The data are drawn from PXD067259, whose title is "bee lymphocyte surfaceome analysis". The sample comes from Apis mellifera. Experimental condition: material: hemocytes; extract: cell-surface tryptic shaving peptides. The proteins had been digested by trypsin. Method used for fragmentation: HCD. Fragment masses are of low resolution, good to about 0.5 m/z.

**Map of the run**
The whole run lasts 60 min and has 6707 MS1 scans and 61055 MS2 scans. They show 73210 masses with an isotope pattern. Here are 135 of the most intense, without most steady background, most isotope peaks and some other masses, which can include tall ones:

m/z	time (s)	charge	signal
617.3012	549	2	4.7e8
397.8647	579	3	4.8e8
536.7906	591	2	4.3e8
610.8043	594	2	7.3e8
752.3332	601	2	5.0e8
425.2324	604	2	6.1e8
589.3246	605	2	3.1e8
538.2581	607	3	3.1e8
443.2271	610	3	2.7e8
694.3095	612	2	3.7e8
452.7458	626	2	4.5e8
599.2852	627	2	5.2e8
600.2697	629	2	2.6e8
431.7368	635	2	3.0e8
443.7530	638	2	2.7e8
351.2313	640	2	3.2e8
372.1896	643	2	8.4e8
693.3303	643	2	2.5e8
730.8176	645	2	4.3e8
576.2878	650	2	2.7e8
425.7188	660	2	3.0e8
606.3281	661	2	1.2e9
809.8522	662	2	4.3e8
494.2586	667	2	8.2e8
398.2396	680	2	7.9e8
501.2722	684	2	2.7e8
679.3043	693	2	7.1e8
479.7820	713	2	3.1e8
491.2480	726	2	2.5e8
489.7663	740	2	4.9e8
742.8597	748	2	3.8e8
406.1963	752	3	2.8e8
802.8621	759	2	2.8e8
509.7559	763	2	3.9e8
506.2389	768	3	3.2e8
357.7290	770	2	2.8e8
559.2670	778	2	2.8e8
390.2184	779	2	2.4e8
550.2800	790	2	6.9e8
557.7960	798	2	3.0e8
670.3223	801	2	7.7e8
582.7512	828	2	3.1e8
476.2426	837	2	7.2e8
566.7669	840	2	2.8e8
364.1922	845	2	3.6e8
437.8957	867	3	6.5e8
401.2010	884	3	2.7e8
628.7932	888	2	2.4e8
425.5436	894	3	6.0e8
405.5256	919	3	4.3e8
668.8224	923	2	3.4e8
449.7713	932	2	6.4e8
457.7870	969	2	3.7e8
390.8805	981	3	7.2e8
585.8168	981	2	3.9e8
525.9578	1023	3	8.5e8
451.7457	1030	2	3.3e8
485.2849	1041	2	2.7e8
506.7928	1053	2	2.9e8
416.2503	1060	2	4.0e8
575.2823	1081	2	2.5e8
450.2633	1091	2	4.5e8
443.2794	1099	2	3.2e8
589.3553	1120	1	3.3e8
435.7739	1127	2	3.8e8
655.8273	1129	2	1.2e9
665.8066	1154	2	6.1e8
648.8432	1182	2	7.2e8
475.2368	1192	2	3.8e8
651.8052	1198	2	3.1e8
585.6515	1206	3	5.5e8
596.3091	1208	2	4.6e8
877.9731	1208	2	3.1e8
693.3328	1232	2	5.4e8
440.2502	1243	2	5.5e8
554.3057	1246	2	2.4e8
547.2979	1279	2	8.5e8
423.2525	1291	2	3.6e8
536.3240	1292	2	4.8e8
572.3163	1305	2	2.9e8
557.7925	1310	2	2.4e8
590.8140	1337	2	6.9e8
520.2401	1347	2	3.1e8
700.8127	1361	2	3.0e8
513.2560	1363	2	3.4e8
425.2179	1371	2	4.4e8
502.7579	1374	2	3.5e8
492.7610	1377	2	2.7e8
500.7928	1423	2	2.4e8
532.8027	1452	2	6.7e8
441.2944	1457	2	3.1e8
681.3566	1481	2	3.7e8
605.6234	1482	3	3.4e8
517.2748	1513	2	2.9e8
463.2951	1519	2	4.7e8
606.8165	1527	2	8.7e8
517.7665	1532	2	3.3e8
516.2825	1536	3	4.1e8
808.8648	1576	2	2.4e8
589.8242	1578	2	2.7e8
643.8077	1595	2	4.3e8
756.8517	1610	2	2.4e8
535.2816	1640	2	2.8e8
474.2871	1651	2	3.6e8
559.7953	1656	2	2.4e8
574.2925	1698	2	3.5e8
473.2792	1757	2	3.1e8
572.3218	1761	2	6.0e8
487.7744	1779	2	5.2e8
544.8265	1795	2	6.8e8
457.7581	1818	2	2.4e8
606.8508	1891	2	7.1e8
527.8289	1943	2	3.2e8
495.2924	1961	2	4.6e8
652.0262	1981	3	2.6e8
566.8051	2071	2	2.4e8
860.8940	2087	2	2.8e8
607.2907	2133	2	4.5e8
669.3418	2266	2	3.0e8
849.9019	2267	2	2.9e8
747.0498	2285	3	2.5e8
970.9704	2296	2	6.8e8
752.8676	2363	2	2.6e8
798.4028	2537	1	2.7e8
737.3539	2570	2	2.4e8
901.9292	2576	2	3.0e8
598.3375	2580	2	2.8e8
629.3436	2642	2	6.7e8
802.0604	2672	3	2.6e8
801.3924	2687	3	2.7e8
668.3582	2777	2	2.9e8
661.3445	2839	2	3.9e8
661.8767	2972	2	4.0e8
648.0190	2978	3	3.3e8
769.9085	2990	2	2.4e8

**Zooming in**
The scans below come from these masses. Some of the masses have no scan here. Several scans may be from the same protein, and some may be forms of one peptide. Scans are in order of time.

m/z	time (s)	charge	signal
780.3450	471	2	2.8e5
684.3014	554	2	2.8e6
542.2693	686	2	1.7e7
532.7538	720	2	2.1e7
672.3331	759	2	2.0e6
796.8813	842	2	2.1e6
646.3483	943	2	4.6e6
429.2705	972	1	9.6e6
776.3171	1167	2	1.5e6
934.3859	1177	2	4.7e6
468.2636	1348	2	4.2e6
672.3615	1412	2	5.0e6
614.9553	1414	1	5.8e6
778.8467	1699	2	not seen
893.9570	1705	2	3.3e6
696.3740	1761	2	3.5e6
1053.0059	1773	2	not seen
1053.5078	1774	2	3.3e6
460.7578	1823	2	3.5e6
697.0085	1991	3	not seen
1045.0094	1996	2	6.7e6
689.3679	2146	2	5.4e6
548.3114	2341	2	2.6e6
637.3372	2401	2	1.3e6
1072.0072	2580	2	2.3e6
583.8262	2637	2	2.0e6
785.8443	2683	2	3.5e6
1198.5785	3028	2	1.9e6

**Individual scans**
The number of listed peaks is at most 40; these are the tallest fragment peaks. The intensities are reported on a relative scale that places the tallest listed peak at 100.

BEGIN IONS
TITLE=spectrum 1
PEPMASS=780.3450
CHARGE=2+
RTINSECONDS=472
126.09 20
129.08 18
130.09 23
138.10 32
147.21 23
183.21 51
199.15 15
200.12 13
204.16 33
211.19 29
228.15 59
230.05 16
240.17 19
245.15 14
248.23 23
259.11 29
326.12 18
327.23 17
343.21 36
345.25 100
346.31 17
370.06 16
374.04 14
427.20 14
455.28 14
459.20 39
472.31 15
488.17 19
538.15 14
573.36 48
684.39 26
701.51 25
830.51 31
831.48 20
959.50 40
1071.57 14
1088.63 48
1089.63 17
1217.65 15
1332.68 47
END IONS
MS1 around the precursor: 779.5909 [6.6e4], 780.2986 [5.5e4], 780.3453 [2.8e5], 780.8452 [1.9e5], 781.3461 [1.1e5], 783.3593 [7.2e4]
Fragment matches: y1 (147.21), y2 (248.23), y3 (345.25), y4 (459.20), y5 (573.36), y6 (701.51), y7 (830.51), y8 (959.50), y9 (1088.63), y10 (1217.65), y11 (1332.68), b2 (228.15), b3 (343.21), b4 (472.31), y1-H2O (129.08), y1-NH3 (130.09), y6-NH3 (684.39), y9-NH3 (1071.57), b2-NH3 (211.19), b3-NH3 (326.12), b4-NH3 (455.28), y7 M+1 (831.48), y9 M+1 (1089.63)
Candidate peptides:
1. LNDEEEEQNNPTK - very strong, 99%

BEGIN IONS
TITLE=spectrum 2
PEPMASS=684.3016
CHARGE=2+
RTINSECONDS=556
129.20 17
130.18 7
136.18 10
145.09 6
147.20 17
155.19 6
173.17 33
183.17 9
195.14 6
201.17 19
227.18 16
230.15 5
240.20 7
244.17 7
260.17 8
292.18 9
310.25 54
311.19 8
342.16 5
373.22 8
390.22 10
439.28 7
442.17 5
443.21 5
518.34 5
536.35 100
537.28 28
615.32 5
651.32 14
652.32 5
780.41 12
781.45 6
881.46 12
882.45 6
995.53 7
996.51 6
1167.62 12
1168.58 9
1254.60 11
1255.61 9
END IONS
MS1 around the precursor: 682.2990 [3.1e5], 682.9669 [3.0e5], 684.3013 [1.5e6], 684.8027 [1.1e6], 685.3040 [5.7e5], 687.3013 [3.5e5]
Fragment matches: y1 (147.20), y2 (310.25), y3 (439.28), y4 (536.35), y5 (651.32), y6 (780.41), y7 (881.46), y8 (995.53), y10 (1167.62), y11 (1254.60), b2 (201.17), b4 (373.22), y1-H2O (129.20), y2-H2O (292.18), y4-H2O (518.34), b2-H2O (183.17), b3-H2O (240.20), a2 (173.17), a3 (230.15), imm. Y (136.18), y4 M+1 (537.28), y5 M+1 (652.32), y6 M+1 (781.45), y7 M+1 (882.45), y8 M+1 (996.51), y10 M+1 (1168.58), y11 M+1 (1255.61)
Candidate peptides:
1. LSGDNTEDPEYK - very strong, 99%

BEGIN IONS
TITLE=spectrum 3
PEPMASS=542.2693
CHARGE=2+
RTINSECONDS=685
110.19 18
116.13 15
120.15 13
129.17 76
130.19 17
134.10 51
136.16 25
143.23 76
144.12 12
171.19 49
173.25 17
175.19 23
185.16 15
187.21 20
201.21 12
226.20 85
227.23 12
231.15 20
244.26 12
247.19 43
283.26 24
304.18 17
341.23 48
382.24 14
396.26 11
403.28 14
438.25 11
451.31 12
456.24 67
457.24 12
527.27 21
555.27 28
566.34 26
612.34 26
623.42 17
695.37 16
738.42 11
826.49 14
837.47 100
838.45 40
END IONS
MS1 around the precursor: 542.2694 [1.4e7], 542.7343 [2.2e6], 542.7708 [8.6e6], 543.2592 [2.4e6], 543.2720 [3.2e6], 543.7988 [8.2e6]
Fragment matches: y1 (134.10), y2 (247.19), y3 (304.18), y4 (403.28), b2 (226.20), b4 (451.31), b5 (566.34), b6++ (341.23), b8 (837.47), y1-H2O (116.13), b8 M+1 (838.45)
Candidate peptides:
1. PKPQDDVGLD - very strong, 99%

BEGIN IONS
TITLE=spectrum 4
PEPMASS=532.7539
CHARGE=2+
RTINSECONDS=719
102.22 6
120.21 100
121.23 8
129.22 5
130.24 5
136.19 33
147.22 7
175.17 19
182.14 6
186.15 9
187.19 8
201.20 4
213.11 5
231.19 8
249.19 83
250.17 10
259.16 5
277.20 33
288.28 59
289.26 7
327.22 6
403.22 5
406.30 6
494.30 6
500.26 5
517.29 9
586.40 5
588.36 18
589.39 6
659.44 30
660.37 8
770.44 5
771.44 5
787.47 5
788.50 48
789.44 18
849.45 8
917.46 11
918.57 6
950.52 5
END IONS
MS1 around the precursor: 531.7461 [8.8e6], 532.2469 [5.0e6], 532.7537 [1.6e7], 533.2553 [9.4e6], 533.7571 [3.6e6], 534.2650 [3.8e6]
Fragment matches: y1 (175.17), y2 (288.28), y3 (403.22), y4 (517.29), y5 (588.36), y6 (659.44), y7 (788.50), y8 (917.46), b2 (277.20), b3 (406.30), y4-NH3 (500.26), y7-H2O (770.44), a2 (249.19), y5 M+1 (589.39), y6 M+1 (660.37), y7 M+1 (789.44), y8 M+1 (918.57)
Candidate peptides:
1. FEEAANDLR - very strong, 99%

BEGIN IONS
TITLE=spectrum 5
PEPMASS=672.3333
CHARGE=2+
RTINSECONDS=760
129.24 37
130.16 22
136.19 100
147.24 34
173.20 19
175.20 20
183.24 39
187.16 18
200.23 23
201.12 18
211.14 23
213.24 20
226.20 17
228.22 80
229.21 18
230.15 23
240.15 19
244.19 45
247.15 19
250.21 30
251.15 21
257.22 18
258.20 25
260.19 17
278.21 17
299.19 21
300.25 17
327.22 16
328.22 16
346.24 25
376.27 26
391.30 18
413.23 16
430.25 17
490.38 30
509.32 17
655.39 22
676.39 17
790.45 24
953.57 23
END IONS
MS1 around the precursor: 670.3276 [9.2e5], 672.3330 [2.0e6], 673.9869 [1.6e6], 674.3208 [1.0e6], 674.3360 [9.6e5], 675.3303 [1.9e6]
Fragment matches: y1 (147.24), y3 (376.27), y4 (490.38), y6 (676.39), y7 (790.45), y8 (953.57), b2 (228.22), b3 (391.30), y1-H2O (129.24), y2-H2O (257.22), y2-NH3 (258.20), b2-NH3 (211.14), a2 (200.23), imm. Y (136.19)
Candidate peptides:
1. INYYNSVNTQK - very strong, 99%

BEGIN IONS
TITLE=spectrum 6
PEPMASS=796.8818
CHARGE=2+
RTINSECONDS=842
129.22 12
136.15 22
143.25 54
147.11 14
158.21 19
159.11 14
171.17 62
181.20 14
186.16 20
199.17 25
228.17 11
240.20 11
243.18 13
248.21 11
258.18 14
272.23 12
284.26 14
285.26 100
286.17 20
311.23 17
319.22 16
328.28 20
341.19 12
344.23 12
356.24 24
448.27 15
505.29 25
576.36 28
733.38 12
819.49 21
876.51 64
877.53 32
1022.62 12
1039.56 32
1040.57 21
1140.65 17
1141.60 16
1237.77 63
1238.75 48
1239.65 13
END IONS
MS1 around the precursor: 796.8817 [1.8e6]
Fragment matches: y1 (147.11), y2 (248.21), y3 (319.22), y4 (448.27), y5 (505.29), y6 (576.36), y9 (819.49), y10 (876.51), y11 (1039.56), y12 (1140.65), y13 (1237.77), b2 (171.17), b3 (285.26), b4 (356.24), y1-H2O (129.22), a2 (143.25), a4 (328.28), imm. Y (136.15), y10 M+1 (877.53), y11 M+1 (1040.57), y13 M+1 (1238.75)
Candidate peptides:
1. GLNAPTYGGGEAGEATK - very strong, 99%

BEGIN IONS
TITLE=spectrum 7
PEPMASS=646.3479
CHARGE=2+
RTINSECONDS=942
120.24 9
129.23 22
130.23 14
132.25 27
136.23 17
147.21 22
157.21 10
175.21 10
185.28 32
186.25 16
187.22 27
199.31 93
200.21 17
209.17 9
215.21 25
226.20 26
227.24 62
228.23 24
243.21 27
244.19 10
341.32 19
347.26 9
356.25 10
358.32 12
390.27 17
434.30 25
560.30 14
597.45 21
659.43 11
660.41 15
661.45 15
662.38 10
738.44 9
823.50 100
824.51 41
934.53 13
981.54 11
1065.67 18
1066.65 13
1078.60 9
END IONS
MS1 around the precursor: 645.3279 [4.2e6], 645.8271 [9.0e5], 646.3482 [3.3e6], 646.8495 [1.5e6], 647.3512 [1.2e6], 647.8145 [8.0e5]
Fragment matches: y1 (147.21), y3 (347.26), y4 (434.30), y5 (597.45), y7 (823.50), y9 (1065.67), b2 (227.24), b3 (341.32), y1-H2O (129.23), y8-NH3 (934.53), b2-H2O (209.17), a2 (199.31), imm. Y (136.23), y7 M+1 (824.51), y9 M+1 (1066.65)
Candidate peptides:
1. ILNQPEYSTVK - very strong, 99%

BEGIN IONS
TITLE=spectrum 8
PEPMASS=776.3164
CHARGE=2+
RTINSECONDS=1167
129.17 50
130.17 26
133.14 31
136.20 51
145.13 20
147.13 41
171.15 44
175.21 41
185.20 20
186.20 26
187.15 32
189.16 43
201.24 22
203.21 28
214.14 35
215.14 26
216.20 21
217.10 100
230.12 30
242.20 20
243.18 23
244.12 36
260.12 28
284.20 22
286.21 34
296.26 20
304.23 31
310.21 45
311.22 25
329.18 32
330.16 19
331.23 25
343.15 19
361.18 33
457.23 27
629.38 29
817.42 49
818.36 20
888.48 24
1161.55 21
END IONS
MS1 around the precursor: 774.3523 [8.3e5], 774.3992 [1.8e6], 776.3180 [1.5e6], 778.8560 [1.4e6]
Fragment matches: y1 (147.13), y2 (310.21), y3 (457.23), y5 (629.38), y7 (817.42), y8 (888.48), y11 (1161.55), b2 (217.10), b3 (304.23), y1-H2O (129.17), b3-H2O (286.21), a2 (189.16), imm. Y (136.20), y7 M+1 (818.36)
Candidate peptides:
1. TDSSGDTAGMGDFYK - very strong, 99%

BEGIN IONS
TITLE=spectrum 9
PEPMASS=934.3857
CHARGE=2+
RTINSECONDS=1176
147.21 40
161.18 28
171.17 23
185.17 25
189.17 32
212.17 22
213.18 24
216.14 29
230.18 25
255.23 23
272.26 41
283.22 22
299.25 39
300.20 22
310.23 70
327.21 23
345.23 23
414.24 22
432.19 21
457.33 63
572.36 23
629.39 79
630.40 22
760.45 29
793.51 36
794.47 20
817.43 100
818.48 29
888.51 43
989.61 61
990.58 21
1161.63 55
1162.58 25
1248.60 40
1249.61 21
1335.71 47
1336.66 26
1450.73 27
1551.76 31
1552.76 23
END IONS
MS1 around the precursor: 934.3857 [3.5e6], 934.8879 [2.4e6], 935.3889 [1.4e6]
Against scan 8, the neutral mass is about 316.14 Da heavier. The peaks in common include scan 8's y1, y2, y3, y5, y7, y8 and y11.
Fragment matches: y1 (147.21), y2 (310.23), y3 (457.33), y4 (572.36), y5 (629.39), y6 (760.45), y7 (817.43), y8 (888.51), y9 (989.61), y11 (1161.63), y12 (1248.60), y13 (1335.71), y14 (1450.73), y15 (1551.76), b2 (189.17), b2-H2O (171.17), b3-H2O (299.25), a2 (161.18), y5 M+1 (630.40), y7 M+1 (818.48), y9 M+1 (990.58), y11 M+1 (1162.58), y12 M+1 (1249.61), y13 M+1 (1336.66), y15 M+1 (1552.76)
Candidate peptides:
1. TSQTDSSGDTAGMGDFYK - very strong, 99%

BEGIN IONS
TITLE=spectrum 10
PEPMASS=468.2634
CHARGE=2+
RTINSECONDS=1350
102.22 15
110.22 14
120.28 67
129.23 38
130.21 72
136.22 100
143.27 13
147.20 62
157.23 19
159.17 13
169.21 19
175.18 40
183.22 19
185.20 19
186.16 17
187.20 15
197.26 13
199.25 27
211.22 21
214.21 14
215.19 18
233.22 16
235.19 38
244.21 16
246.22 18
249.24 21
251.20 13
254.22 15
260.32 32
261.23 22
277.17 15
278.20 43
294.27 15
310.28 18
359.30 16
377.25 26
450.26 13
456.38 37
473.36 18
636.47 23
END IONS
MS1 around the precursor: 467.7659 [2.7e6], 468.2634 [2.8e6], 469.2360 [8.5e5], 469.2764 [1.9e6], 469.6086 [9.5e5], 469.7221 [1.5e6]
Fragment matches: y1 (147.20), y2 (260.32), y3 (359.30), y4 (473.36), y5 (636.47), y1-H2O (129.23), b2-H2O (169.21), a1 (102.22), a2 (159.17), imm. Y (136.22)
Candidate peptides:
1. EGIYNVIK - strong, 95%

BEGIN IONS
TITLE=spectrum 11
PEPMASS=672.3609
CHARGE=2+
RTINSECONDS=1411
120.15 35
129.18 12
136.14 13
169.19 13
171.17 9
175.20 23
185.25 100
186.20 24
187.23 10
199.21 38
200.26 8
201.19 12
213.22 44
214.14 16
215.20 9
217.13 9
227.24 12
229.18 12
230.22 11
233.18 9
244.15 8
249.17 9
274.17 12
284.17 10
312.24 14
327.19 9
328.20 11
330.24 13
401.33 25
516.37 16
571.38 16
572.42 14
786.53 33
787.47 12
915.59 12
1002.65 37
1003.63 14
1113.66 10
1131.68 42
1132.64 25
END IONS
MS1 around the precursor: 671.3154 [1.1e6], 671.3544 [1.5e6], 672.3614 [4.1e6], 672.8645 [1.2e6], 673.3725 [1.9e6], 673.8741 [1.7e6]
Fragment matches: y1 (175.20), y3 (401.33), y4 (516.37), y7 (786.53), y8 (915.59), y9 (1002.65), y10 (1131.68), b2 (213.22), y10-H2O (1113.66), a2 (185.25), y7 M+1 (787.47), y9 M+1 (1003.63), y10 M+1 (1132.64)
Candidate peptides:
1. LVESEGNVDIIR - very strong, 99%

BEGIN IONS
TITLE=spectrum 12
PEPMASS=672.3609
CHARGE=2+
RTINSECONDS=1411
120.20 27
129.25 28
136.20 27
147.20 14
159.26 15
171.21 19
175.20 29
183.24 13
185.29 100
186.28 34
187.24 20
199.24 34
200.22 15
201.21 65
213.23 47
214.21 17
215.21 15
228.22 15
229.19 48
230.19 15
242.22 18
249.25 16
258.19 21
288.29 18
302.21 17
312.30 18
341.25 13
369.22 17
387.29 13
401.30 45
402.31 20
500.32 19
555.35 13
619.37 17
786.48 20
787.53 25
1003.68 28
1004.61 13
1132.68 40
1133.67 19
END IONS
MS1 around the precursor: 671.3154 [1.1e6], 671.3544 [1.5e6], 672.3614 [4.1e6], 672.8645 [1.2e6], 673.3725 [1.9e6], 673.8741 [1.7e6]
Same precursor as scan 11 and at about the same time. The peaks in common include that scan's b2, y1, y3 and y7.
Fragment matches: y1 (175.20), y2 (288.29), y3 (401.30), y7 (786.48), b2 (213.23), a2 (185.29)
Candidate peptides:
1. LVESEGNVDIIR - strong, 90%

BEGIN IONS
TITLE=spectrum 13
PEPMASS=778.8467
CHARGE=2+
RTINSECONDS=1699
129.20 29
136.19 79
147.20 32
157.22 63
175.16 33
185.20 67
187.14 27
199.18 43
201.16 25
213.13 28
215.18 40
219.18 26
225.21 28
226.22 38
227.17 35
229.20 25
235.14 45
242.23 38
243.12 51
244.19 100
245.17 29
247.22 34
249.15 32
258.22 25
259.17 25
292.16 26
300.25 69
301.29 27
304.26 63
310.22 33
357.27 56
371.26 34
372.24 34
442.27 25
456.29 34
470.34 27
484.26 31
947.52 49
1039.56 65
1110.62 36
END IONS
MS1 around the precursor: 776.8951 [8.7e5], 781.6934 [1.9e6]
Fragment matches: y1 (175.16), y2 (304.26), y8 (947.52), y9 (1110.62), b2 (185.20), b3 (300.25), a2 (157.22), imm. Y (136.19)
Candidate peptides:
1. AIDFYGDENLDER - very strong, 99%

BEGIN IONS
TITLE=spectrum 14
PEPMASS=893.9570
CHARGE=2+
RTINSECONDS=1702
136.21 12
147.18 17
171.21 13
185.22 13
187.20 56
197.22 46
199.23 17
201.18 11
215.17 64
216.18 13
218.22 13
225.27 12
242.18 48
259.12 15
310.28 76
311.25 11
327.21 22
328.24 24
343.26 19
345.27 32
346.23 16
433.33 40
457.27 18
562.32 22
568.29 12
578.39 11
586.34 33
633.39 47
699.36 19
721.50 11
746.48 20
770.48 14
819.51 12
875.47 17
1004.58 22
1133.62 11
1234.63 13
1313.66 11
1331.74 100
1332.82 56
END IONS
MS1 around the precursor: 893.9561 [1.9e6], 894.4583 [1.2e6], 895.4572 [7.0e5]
Fragment matches: y1 (147.18), y2 (218.22), y3 (346.23), y4 (433.33), y5 (562.32), y6 (633.39), y7 (746.48), y8 (875.47), y9 (1004.58), y10 (1133.62), y11 (1234.63), y12 (1331.74), b2 (215.17), b3 (328.24), y2-NH3 (201.18), y12-H2O (1313.66), b2-H2O (197.22), b3-H2O (310.28), a2 (187.20), y12 M+1 (1332.82)
Candidate peptides:
1. LTLQPTEEEIAESQAK - very strong, 99%

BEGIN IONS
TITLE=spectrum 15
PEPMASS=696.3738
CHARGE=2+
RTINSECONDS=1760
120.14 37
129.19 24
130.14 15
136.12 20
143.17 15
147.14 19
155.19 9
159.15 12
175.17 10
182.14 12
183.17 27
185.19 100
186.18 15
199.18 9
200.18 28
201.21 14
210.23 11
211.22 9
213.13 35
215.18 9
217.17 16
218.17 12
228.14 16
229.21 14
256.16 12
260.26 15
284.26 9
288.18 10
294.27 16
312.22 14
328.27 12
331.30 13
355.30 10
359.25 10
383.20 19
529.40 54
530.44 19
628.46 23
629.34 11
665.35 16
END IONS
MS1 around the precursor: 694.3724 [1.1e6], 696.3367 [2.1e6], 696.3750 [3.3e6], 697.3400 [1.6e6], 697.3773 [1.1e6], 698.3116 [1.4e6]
Fragment matches: y1 (147.14), y2 (218.17), y3 (331.30), y5 (529.40), y6 (628.46), b2 (213.13), b3 (328.27), y1-H2O (129.19), y2-H2O (200.18), a2 (185.19), imm. Y (136.12), y5 M+1 (530.44), y6 M+1 (629.34)
Candidate peptides:
1. VIDTGYDVPTLAK - very strong, 99%

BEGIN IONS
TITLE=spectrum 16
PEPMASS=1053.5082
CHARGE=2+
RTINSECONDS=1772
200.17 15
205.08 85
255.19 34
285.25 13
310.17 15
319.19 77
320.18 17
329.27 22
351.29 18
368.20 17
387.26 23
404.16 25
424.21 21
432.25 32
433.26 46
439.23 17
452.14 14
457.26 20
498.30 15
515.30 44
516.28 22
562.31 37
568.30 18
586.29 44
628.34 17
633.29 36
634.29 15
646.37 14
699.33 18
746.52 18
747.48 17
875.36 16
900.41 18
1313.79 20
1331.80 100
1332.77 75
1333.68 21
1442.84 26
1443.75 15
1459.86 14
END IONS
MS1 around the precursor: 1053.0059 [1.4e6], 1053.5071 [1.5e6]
Fragment matches: y4 (433.26), y5 (562.31), y6 (633.29), y7 (746.52), y8 (875.36), y12 (1331.80), y13 (1459.86), b2 (205.08), b3 (319.19), b4 (432.25), b6 (646.37), y2-H2O (200.17), y3-NH3 (329.27), b5-H2O (515.30), b6-H2O (628.34), a4 (404.16), y6 M+1 (634.29), y12 M+1 (1332.77)
Candidate peptides:
1. M[Oxidation]GNLTLQPTEEEIAESQAK at M+1 - very strong, 99%

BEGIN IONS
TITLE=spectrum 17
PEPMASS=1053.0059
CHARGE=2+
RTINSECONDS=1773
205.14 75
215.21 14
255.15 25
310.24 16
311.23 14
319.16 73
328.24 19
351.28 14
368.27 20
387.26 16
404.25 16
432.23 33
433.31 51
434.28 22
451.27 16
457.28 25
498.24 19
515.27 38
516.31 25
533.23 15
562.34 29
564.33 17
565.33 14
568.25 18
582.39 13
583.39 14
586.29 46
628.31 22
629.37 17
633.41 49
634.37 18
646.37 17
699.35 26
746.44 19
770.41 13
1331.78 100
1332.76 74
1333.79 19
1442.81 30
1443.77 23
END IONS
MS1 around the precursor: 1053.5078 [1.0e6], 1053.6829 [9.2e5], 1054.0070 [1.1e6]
Compared with scan 14, this peptide measures about 318.10 Da heavier. Recurring here: that scan's y4, y5, y6, y7 and y12. Moved by the same mass: that scan's b2 to 533.23 (b5 here), b3 to 646.37 (b6 here).
Fragment matches: y4 (433.31), y5 (562.34), y6 (633.41), y7 (746.44), y12 (1331.78), b2 (205.14), b3 (319.16), b4 (432.23), b5 (533.23), b6 (646.37), y3-H2O (328.24), y13-NH3 (1442.81), b5-H2O (515.27), b6-H2O (628.31), a4 (404.25), y6 M+1 (634.37), y12 M+1 (1332.76), y13-NH3 M+1 (1443.77)
Candidate peptides:
1. M[Oxidation]GNLTLQPTEEEIAESQAK - very strong, 99%

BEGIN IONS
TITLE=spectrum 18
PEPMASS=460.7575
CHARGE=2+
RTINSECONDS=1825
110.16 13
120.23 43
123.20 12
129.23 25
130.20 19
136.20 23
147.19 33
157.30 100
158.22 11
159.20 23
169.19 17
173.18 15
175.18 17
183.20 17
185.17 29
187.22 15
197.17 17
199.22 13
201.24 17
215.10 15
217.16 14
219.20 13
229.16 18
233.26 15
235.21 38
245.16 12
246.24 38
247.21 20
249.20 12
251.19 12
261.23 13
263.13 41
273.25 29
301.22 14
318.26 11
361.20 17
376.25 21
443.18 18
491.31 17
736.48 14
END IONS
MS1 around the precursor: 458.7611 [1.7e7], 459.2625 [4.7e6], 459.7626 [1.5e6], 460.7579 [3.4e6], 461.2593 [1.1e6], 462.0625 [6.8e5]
Fragment matches: y1 (147.19), y2 (246.24), y3 (361.20), y6 (736.48), b2 (185.17), y1-H2O (129.23), a2 (157.30), imm. F (120.23)
Candidate peptides:
1. AIDFIDVK - very strong, 98%

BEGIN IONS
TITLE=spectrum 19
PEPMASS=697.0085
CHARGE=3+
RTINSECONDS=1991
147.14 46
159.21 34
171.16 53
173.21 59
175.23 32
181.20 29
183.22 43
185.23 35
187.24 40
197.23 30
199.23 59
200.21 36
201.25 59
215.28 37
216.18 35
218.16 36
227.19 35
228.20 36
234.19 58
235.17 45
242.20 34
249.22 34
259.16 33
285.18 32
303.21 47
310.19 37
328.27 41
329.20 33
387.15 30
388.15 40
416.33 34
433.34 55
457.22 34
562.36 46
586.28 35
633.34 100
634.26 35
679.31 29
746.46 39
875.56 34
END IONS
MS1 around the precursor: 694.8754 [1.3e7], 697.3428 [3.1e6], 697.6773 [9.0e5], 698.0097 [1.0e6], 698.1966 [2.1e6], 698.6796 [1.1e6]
Against scan 17, the neutral mass is about 15.99 Da lighter. Shared peaks include that scan's y4, y5, y6 and y7. Shifted by that mass: that scan's b3 to 303.21, b4 to 416.33.
Fragment matches: y1 (147.14), y2 (218.16), y4 (433.34), y5 (562.36), y6 (633.34), y7 (746.46), y8 (875.56), b3 (303.21), b4 (416.33), y3-H2O (328.27), b2-H2O (171.16), b3-H2O (285.18), y6 M+1 (634.26)
Candidate peptides:
1. MGNLTLQPTEEEIAESQAK - very strong, 99%

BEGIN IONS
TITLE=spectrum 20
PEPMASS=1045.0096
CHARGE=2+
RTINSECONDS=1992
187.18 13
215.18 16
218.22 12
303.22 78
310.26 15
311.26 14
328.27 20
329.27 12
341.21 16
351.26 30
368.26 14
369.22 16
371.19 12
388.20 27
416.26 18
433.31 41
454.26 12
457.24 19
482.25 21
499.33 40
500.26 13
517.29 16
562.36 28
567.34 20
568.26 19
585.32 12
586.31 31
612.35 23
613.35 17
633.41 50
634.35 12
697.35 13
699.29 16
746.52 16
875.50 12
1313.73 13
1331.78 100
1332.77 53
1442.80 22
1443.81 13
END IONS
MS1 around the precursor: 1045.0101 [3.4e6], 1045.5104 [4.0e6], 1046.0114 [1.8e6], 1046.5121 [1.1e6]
The same neutral mass as scan 19, in a different charge state and at about the same time. Recurring here: that scan's b3, b4, y2, y4, y5, y6, y7 and y8.
Fragment matches: y2 (218.22), y4 (433.31), y5 (562.36), y6 (633.41), y7 (746.52), y8 (875.50), y10++ (567.34), y12 (1331.78), b3 (303.22), b4 (416.26), b5 (517.29), y3-H2O (328.27), y12-H2O (1313.73), y13-NH3 (1442.80), b5-H2O (499.33), b6-H2O (612.35), a4 (388.20), y6 M+1 (634.35), y12 M+1 (1332.77), y13-NH3 M+1 (1443.81)
Candidate peptides:
1. MGNLTLQPTEEEIAESQAK - very strong, 99%

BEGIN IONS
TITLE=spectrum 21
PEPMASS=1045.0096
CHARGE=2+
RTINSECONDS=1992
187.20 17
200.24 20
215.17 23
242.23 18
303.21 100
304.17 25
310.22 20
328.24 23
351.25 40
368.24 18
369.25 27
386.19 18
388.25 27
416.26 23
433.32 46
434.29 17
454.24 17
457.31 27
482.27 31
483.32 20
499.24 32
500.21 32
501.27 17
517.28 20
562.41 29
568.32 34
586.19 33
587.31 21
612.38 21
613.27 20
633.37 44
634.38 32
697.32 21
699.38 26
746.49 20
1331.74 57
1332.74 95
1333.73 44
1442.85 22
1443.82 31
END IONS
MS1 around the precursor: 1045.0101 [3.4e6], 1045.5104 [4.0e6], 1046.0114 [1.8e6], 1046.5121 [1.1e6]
The same precursor as scan 20 and at about the same time. Shared peaks include that scan's b3, b4, b5, y4, y5, y6, y7 and y12.
Fragment matches: y4 (433.32), y5 (562.41), y6 (633.37), y7 (746.49), y12 (1331.74), b3 (303.21), b4 (416.26), b5 (517.28), y2-H2O (200.24), y3-H2O (328.24), b5-H2O (499.24), b5-NH3 (500.21), b6-H2O (612.38), a4 (388.25), y4 M+1 (434.29)
Candidate peptides:
1. MGNLTLQPTEEEIAESQAK - strong, 90%

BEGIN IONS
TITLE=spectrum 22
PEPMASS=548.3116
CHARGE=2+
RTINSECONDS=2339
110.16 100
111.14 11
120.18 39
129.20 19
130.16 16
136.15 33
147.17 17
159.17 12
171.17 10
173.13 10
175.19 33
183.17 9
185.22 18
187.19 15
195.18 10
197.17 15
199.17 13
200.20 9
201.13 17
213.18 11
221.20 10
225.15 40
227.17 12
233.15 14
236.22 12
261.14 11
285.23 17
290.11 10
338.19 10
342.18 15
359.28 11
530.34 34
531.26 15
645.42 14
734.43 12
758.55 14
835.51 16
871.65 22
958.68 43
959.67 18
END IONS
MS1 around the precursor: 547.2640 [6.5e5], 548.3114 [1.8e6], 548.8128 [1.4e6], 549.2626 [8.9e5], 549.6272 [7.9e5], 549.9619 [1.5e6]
Fragment matches: y1 (175.19), y4 (530.34), y5 (645.42), y6 (758.55), y7 (871.65), y8 (958.68), b2 (225.15), b3 (338.19), a2 (197.17), y4 M+1 (531.26), y8 M+1 (959.67)
Candidate peptides:
1. HSLIDLLER - very strong, 99%

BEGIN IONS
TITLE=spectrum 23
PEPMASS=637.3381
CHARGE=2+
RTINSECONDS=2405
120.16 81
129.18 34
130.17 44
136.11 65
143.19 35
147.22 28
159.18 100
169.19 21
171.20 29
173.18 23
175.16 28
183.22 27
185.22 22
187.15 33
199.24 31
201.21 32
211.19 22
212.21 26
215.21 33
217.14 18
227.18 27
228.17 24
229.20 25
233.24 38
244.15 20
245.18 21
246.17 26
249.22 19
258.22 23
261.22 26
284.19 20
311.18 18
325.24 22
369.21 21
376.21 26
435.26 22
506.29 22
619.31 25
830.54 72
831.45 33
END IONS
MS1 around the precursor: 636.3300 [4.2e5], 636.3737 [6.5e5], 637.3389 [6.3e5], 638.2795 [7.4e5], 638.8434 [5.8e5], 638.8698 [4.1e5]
Fragment matches: y1 (175.16), y3 (435.26), y4 (506.29), y5 (619.31), y7 (830.54), b2 (171.20), b3 (258.22), a2 (143.19), imm. Y (136.11), imm. W (159.18), y7 M+1 (831.45)
Candidate peptides:
1. GISWPNIAPYR - very strong, 99%

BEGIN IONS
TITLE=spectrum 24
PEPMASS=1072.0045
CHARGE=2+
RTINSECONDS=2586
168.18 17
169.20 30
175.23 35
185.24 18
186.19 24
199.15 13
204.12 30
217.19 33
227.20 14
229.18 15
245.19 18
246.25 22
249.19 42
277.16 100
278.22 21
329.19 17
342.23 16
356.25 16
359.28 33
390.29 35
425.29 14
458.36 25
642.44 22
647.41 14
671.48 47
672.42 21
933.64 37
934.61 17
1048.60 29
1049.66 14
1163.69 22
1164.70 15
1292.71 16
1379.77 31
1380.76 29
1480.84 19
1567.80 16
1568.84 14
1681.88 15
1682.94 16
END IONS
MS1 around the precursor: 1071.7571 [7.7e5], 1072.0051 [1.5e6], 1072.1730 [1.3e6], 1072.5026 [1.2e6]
Fragment matches: y1 (175.23), y2 (246.25), y3 (359.28), y4 (458.36), y6 (671.48), y8 (933.64), y9 (1048.60), y10 (1163.69), y11 (1292.71), y12 (1379.77), y13 (1480.84), y14 (1567.80), y15 (1681.88), b2 (277.16), b3 (390.29), y2-NH3 (229.18), y3-NH3 (342.23), a2 (249.19), y6 M+1 (672.42), y8 M+1 (934.61), y9 M+1 (1049.66), y10 M+1 (1164.70), y12 M+1 (1380.76), y14 M+1 (1568.84), y15 M+1 (1682.94)
Candidate peptides:
1. FELANSTSEDDFDNVVLAR at M+1 - very strong, 99%

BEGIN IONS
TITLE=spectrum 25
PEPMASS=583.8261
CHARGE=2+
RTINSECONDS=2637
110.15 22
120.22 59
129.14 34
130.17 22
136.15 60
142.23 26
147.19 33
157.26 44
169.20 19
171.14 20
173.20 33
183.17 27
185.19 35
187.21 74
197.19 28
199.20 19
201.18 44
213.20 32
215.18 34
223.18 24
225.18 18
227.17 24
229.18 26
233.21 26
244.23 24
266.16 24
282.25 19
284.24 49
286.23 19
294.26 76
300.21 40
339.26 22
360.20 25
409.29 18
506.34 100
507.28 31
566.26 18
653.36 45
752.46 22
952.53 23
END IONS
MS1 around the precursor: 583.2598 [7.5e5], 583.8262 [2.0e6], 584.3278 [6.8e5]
Fragment matches: y1 (147.19), y2 (294.26), y3 (409.29), y4 (506.34), y5 (653.36), y6 (752.46), y8 (952.53), b2 (215.18), y1-H2O (129.14), b2-H2O (197.19), b3-H2O (284.24), a2 (187.21), imm. F (120.22), y4 M+1 (507.28)
Candidate peptides:
1. LTSLVFPDFK - very strong, 99%

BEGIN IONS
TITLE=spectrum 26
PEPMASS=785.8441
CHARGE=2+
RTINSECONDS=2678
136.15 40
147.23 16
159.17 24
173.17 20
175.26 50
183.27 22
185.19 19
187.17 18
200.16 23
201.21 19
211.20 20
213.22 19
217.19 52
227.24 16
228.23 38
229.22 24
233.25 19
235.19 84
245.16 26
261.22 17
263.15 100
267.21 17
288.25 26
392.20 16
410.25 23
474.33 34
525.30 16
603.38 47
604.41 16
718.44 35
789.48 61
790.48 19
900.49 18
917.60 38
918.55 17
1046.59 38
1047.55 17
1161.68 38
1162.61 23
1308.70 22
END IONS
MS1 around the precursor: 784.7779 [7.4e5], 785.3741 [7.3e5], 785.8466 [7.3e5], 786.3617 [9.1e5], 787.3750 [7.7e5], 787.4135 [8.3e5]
Fragment matches: y1 (175.26), y2 (288.25), y3 (474.33), y4 (603.38), y5 (718.44), y6 (789.48), y7 (917.60), y8 (1046.59), y9 (1161.68), y10 (1308.70), b2 (263.15), b3 (410.25), b4 (525.30), y7-NH3 (900.49), b2-H2O (245.16), b3-H2O (392.20), a2 (235.19), imm. W (159.17), y4 M+1 (604.41), y6 M+1 (790.48), y7 M+1 (918.55), y8 M+1 (1047.55), y9 M+1 (1162.61)
Candidate peptides:
1. FDFDEQADEWLR - very strong, 99%

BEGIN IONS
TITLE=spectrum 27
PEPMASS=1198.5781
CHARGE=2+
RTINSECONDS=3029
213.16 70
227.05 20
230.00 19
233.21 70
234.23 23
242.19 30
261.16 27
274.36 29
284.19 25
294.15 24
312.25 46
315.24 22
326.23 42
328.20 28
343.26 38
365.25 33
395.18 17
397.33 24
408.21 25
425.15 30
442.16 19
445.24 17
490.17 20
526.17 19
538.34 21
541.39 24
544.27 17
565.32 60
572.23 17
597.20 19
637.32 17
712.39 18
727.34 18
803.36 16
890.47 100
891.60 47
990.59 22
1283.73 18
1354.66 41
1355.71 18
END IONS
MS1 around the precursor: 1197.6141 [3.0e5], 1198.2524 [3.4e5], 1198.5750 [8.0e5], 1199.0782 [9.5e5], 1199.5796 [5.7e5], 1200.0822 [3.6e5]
Fragment matches: y2 (294.15), y3 (365.25), y5 (565.32), y8 (890.47), y11 (1283.73), y12 (1354.66), b2 (261.16), b4 (490.17), a2 (233.21), y8 M+1 (891.60), y12 M+1 (1355.71)
Candidate peptides:
1. FLNDPDVLQAFMDPEVAEAFK - strong, 90%

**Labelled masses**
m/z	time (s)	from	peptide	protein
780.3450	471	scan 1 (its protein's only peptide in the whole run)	LNDEEEEQNNPTK	Cytosolic purine 5'-nucleotidase isoform X1 (A0A7M7SRS6) (rests on one peptide)
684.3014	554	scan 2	LSGDNTEDPEYK	Sulfhydryl oxidase (A0A7M7FYF7)
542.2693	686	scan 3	PKPQDDVGLD	STI1 domain-containing protein (A0A7M7IFD9)
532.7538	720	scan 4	FEEAANDLR	STI1 domain-containing protein (A0A7M7IFD9)
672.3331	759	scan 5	INYYNSVNTQK	Sulfhydryl oxidase (A0A7M7FYF7)
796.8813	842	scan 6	GLNAPTYGGGEAGEATK	Probable chitinase 10 isoform X1 (A0A7M7MRI0)
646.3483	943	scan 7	ILNQPEYSTVK	STI1 domain-containing protein (A0A7M7IFD9)
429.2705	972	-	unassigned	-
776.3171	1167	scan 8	TDSSGDTAGMGDFYK	STI1 domain-containing protein (A0A7M7IFD9)
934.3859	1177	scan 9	TSQTDSSGDTAGMGDFYK	STI1 domain-containing protein (A0A7M7IFD9)
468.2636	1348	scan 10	EGIYNVIK	Sulfhydryl oxidase (A0A7M7FYF7)
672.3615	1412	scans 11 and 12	LVESEGNVDIIR	Protein crooked neck (A0A7M7TFR7)
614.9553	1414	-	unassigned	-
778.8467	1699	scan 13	AIDFYGDENLDER	Protein crooked neck (A0A7M7TFR7)
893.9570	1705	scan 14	LTLQPTEEEIAESQAK	STI1 domain-containing protein (A0A7M7IFD9)
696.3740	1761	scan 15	VIDTGYDVPTLAK	Probable chitinase 10 isoform X1 (A0A7M7MRI0)
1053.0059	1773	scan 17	M[Oxidation]GNLTLQPTEEEIAESQAK	STI1 domain-containing protein (A0A7M7IFD9)
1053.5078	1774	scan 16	M[Oxidation]GNLTLQPTEEEIAESQAK at M+1	STI1 domain-containing protein (A0A7M7IFD9)
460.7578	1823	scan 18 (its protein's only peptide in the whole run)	AIDFIDVK	Uncharacterized protein LOC410678 (A0A7M7R6F0) (rests on one peptide)
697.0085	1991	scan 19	MGNLTLQPTEEEIAESQAK	STI1 domain-containing protein (A0A7M7IFD9)
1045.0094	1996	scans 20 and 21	MGNLTLQPTEEEIAESQAK	STI1 domain-containing protein (A0A7M7IFD9)
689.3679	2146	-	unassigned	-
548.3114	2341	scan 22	HSLIDLLER	Sulfhydryl oxidase (A0A7M7FYF7)
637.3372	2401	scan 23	GISWPNIAPYR	Sulfhydryl oxidase (A0A7M7FYF7)
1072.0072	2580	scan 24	FELANSTSEDDFDNVVLAR at M+1	Protein crooked neck (A0A7M7TFR7)
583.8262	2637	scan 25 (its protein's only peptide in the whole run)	LTSLVFPDFK	Uncharacterized aarF domain-containing protein kinase 1 (A0A7M7R331) (rests on one peptide)
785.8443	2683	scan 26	FDFDEQADEWLR	STI1 domain-containing protein (A0A7M7IFD9)
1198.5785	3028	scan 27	FLNDPDVLQAFMDPEVAEAFK	STI1 domain-containing protein (A0A7M7IFD9)

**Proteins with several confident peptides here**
- Scans 2, 5, 10, 22 and 23: 5 peptides of Sulfhydryl oxidase (LOC725287, A0A7M7FYF7). These scans cover residues 153-161, 168-178, 265-272, 509-520 and 558-568 of its 645 residues.
- Scans 3, 4, 7, 8, 9, 14, 16, 17, 19, 20, 21, 26 and 27: 9 peptides of STI1 domain-containing protein (LOC411171, A0A7M7IFD9). These scans cover residues 26-36, 103-121, 202-210, 215-226, 274-312 and 369-378 of its 378 residues.
- Scans 6 and 15: 2 peptides of Probable chitinase 10 isoform X1 (LOC412273, A0A7M7MRI0). These scans cover residues 1939-1951 and 2027-2043 of its 2659 residues.
- Scans 11, 12, 13 and 24: 3 peptides of Protein crooked neck (LOC551756, A0A7M7TFR7). These scans cover residues 236-248, 334-345 and 552-570 of its 682 residues.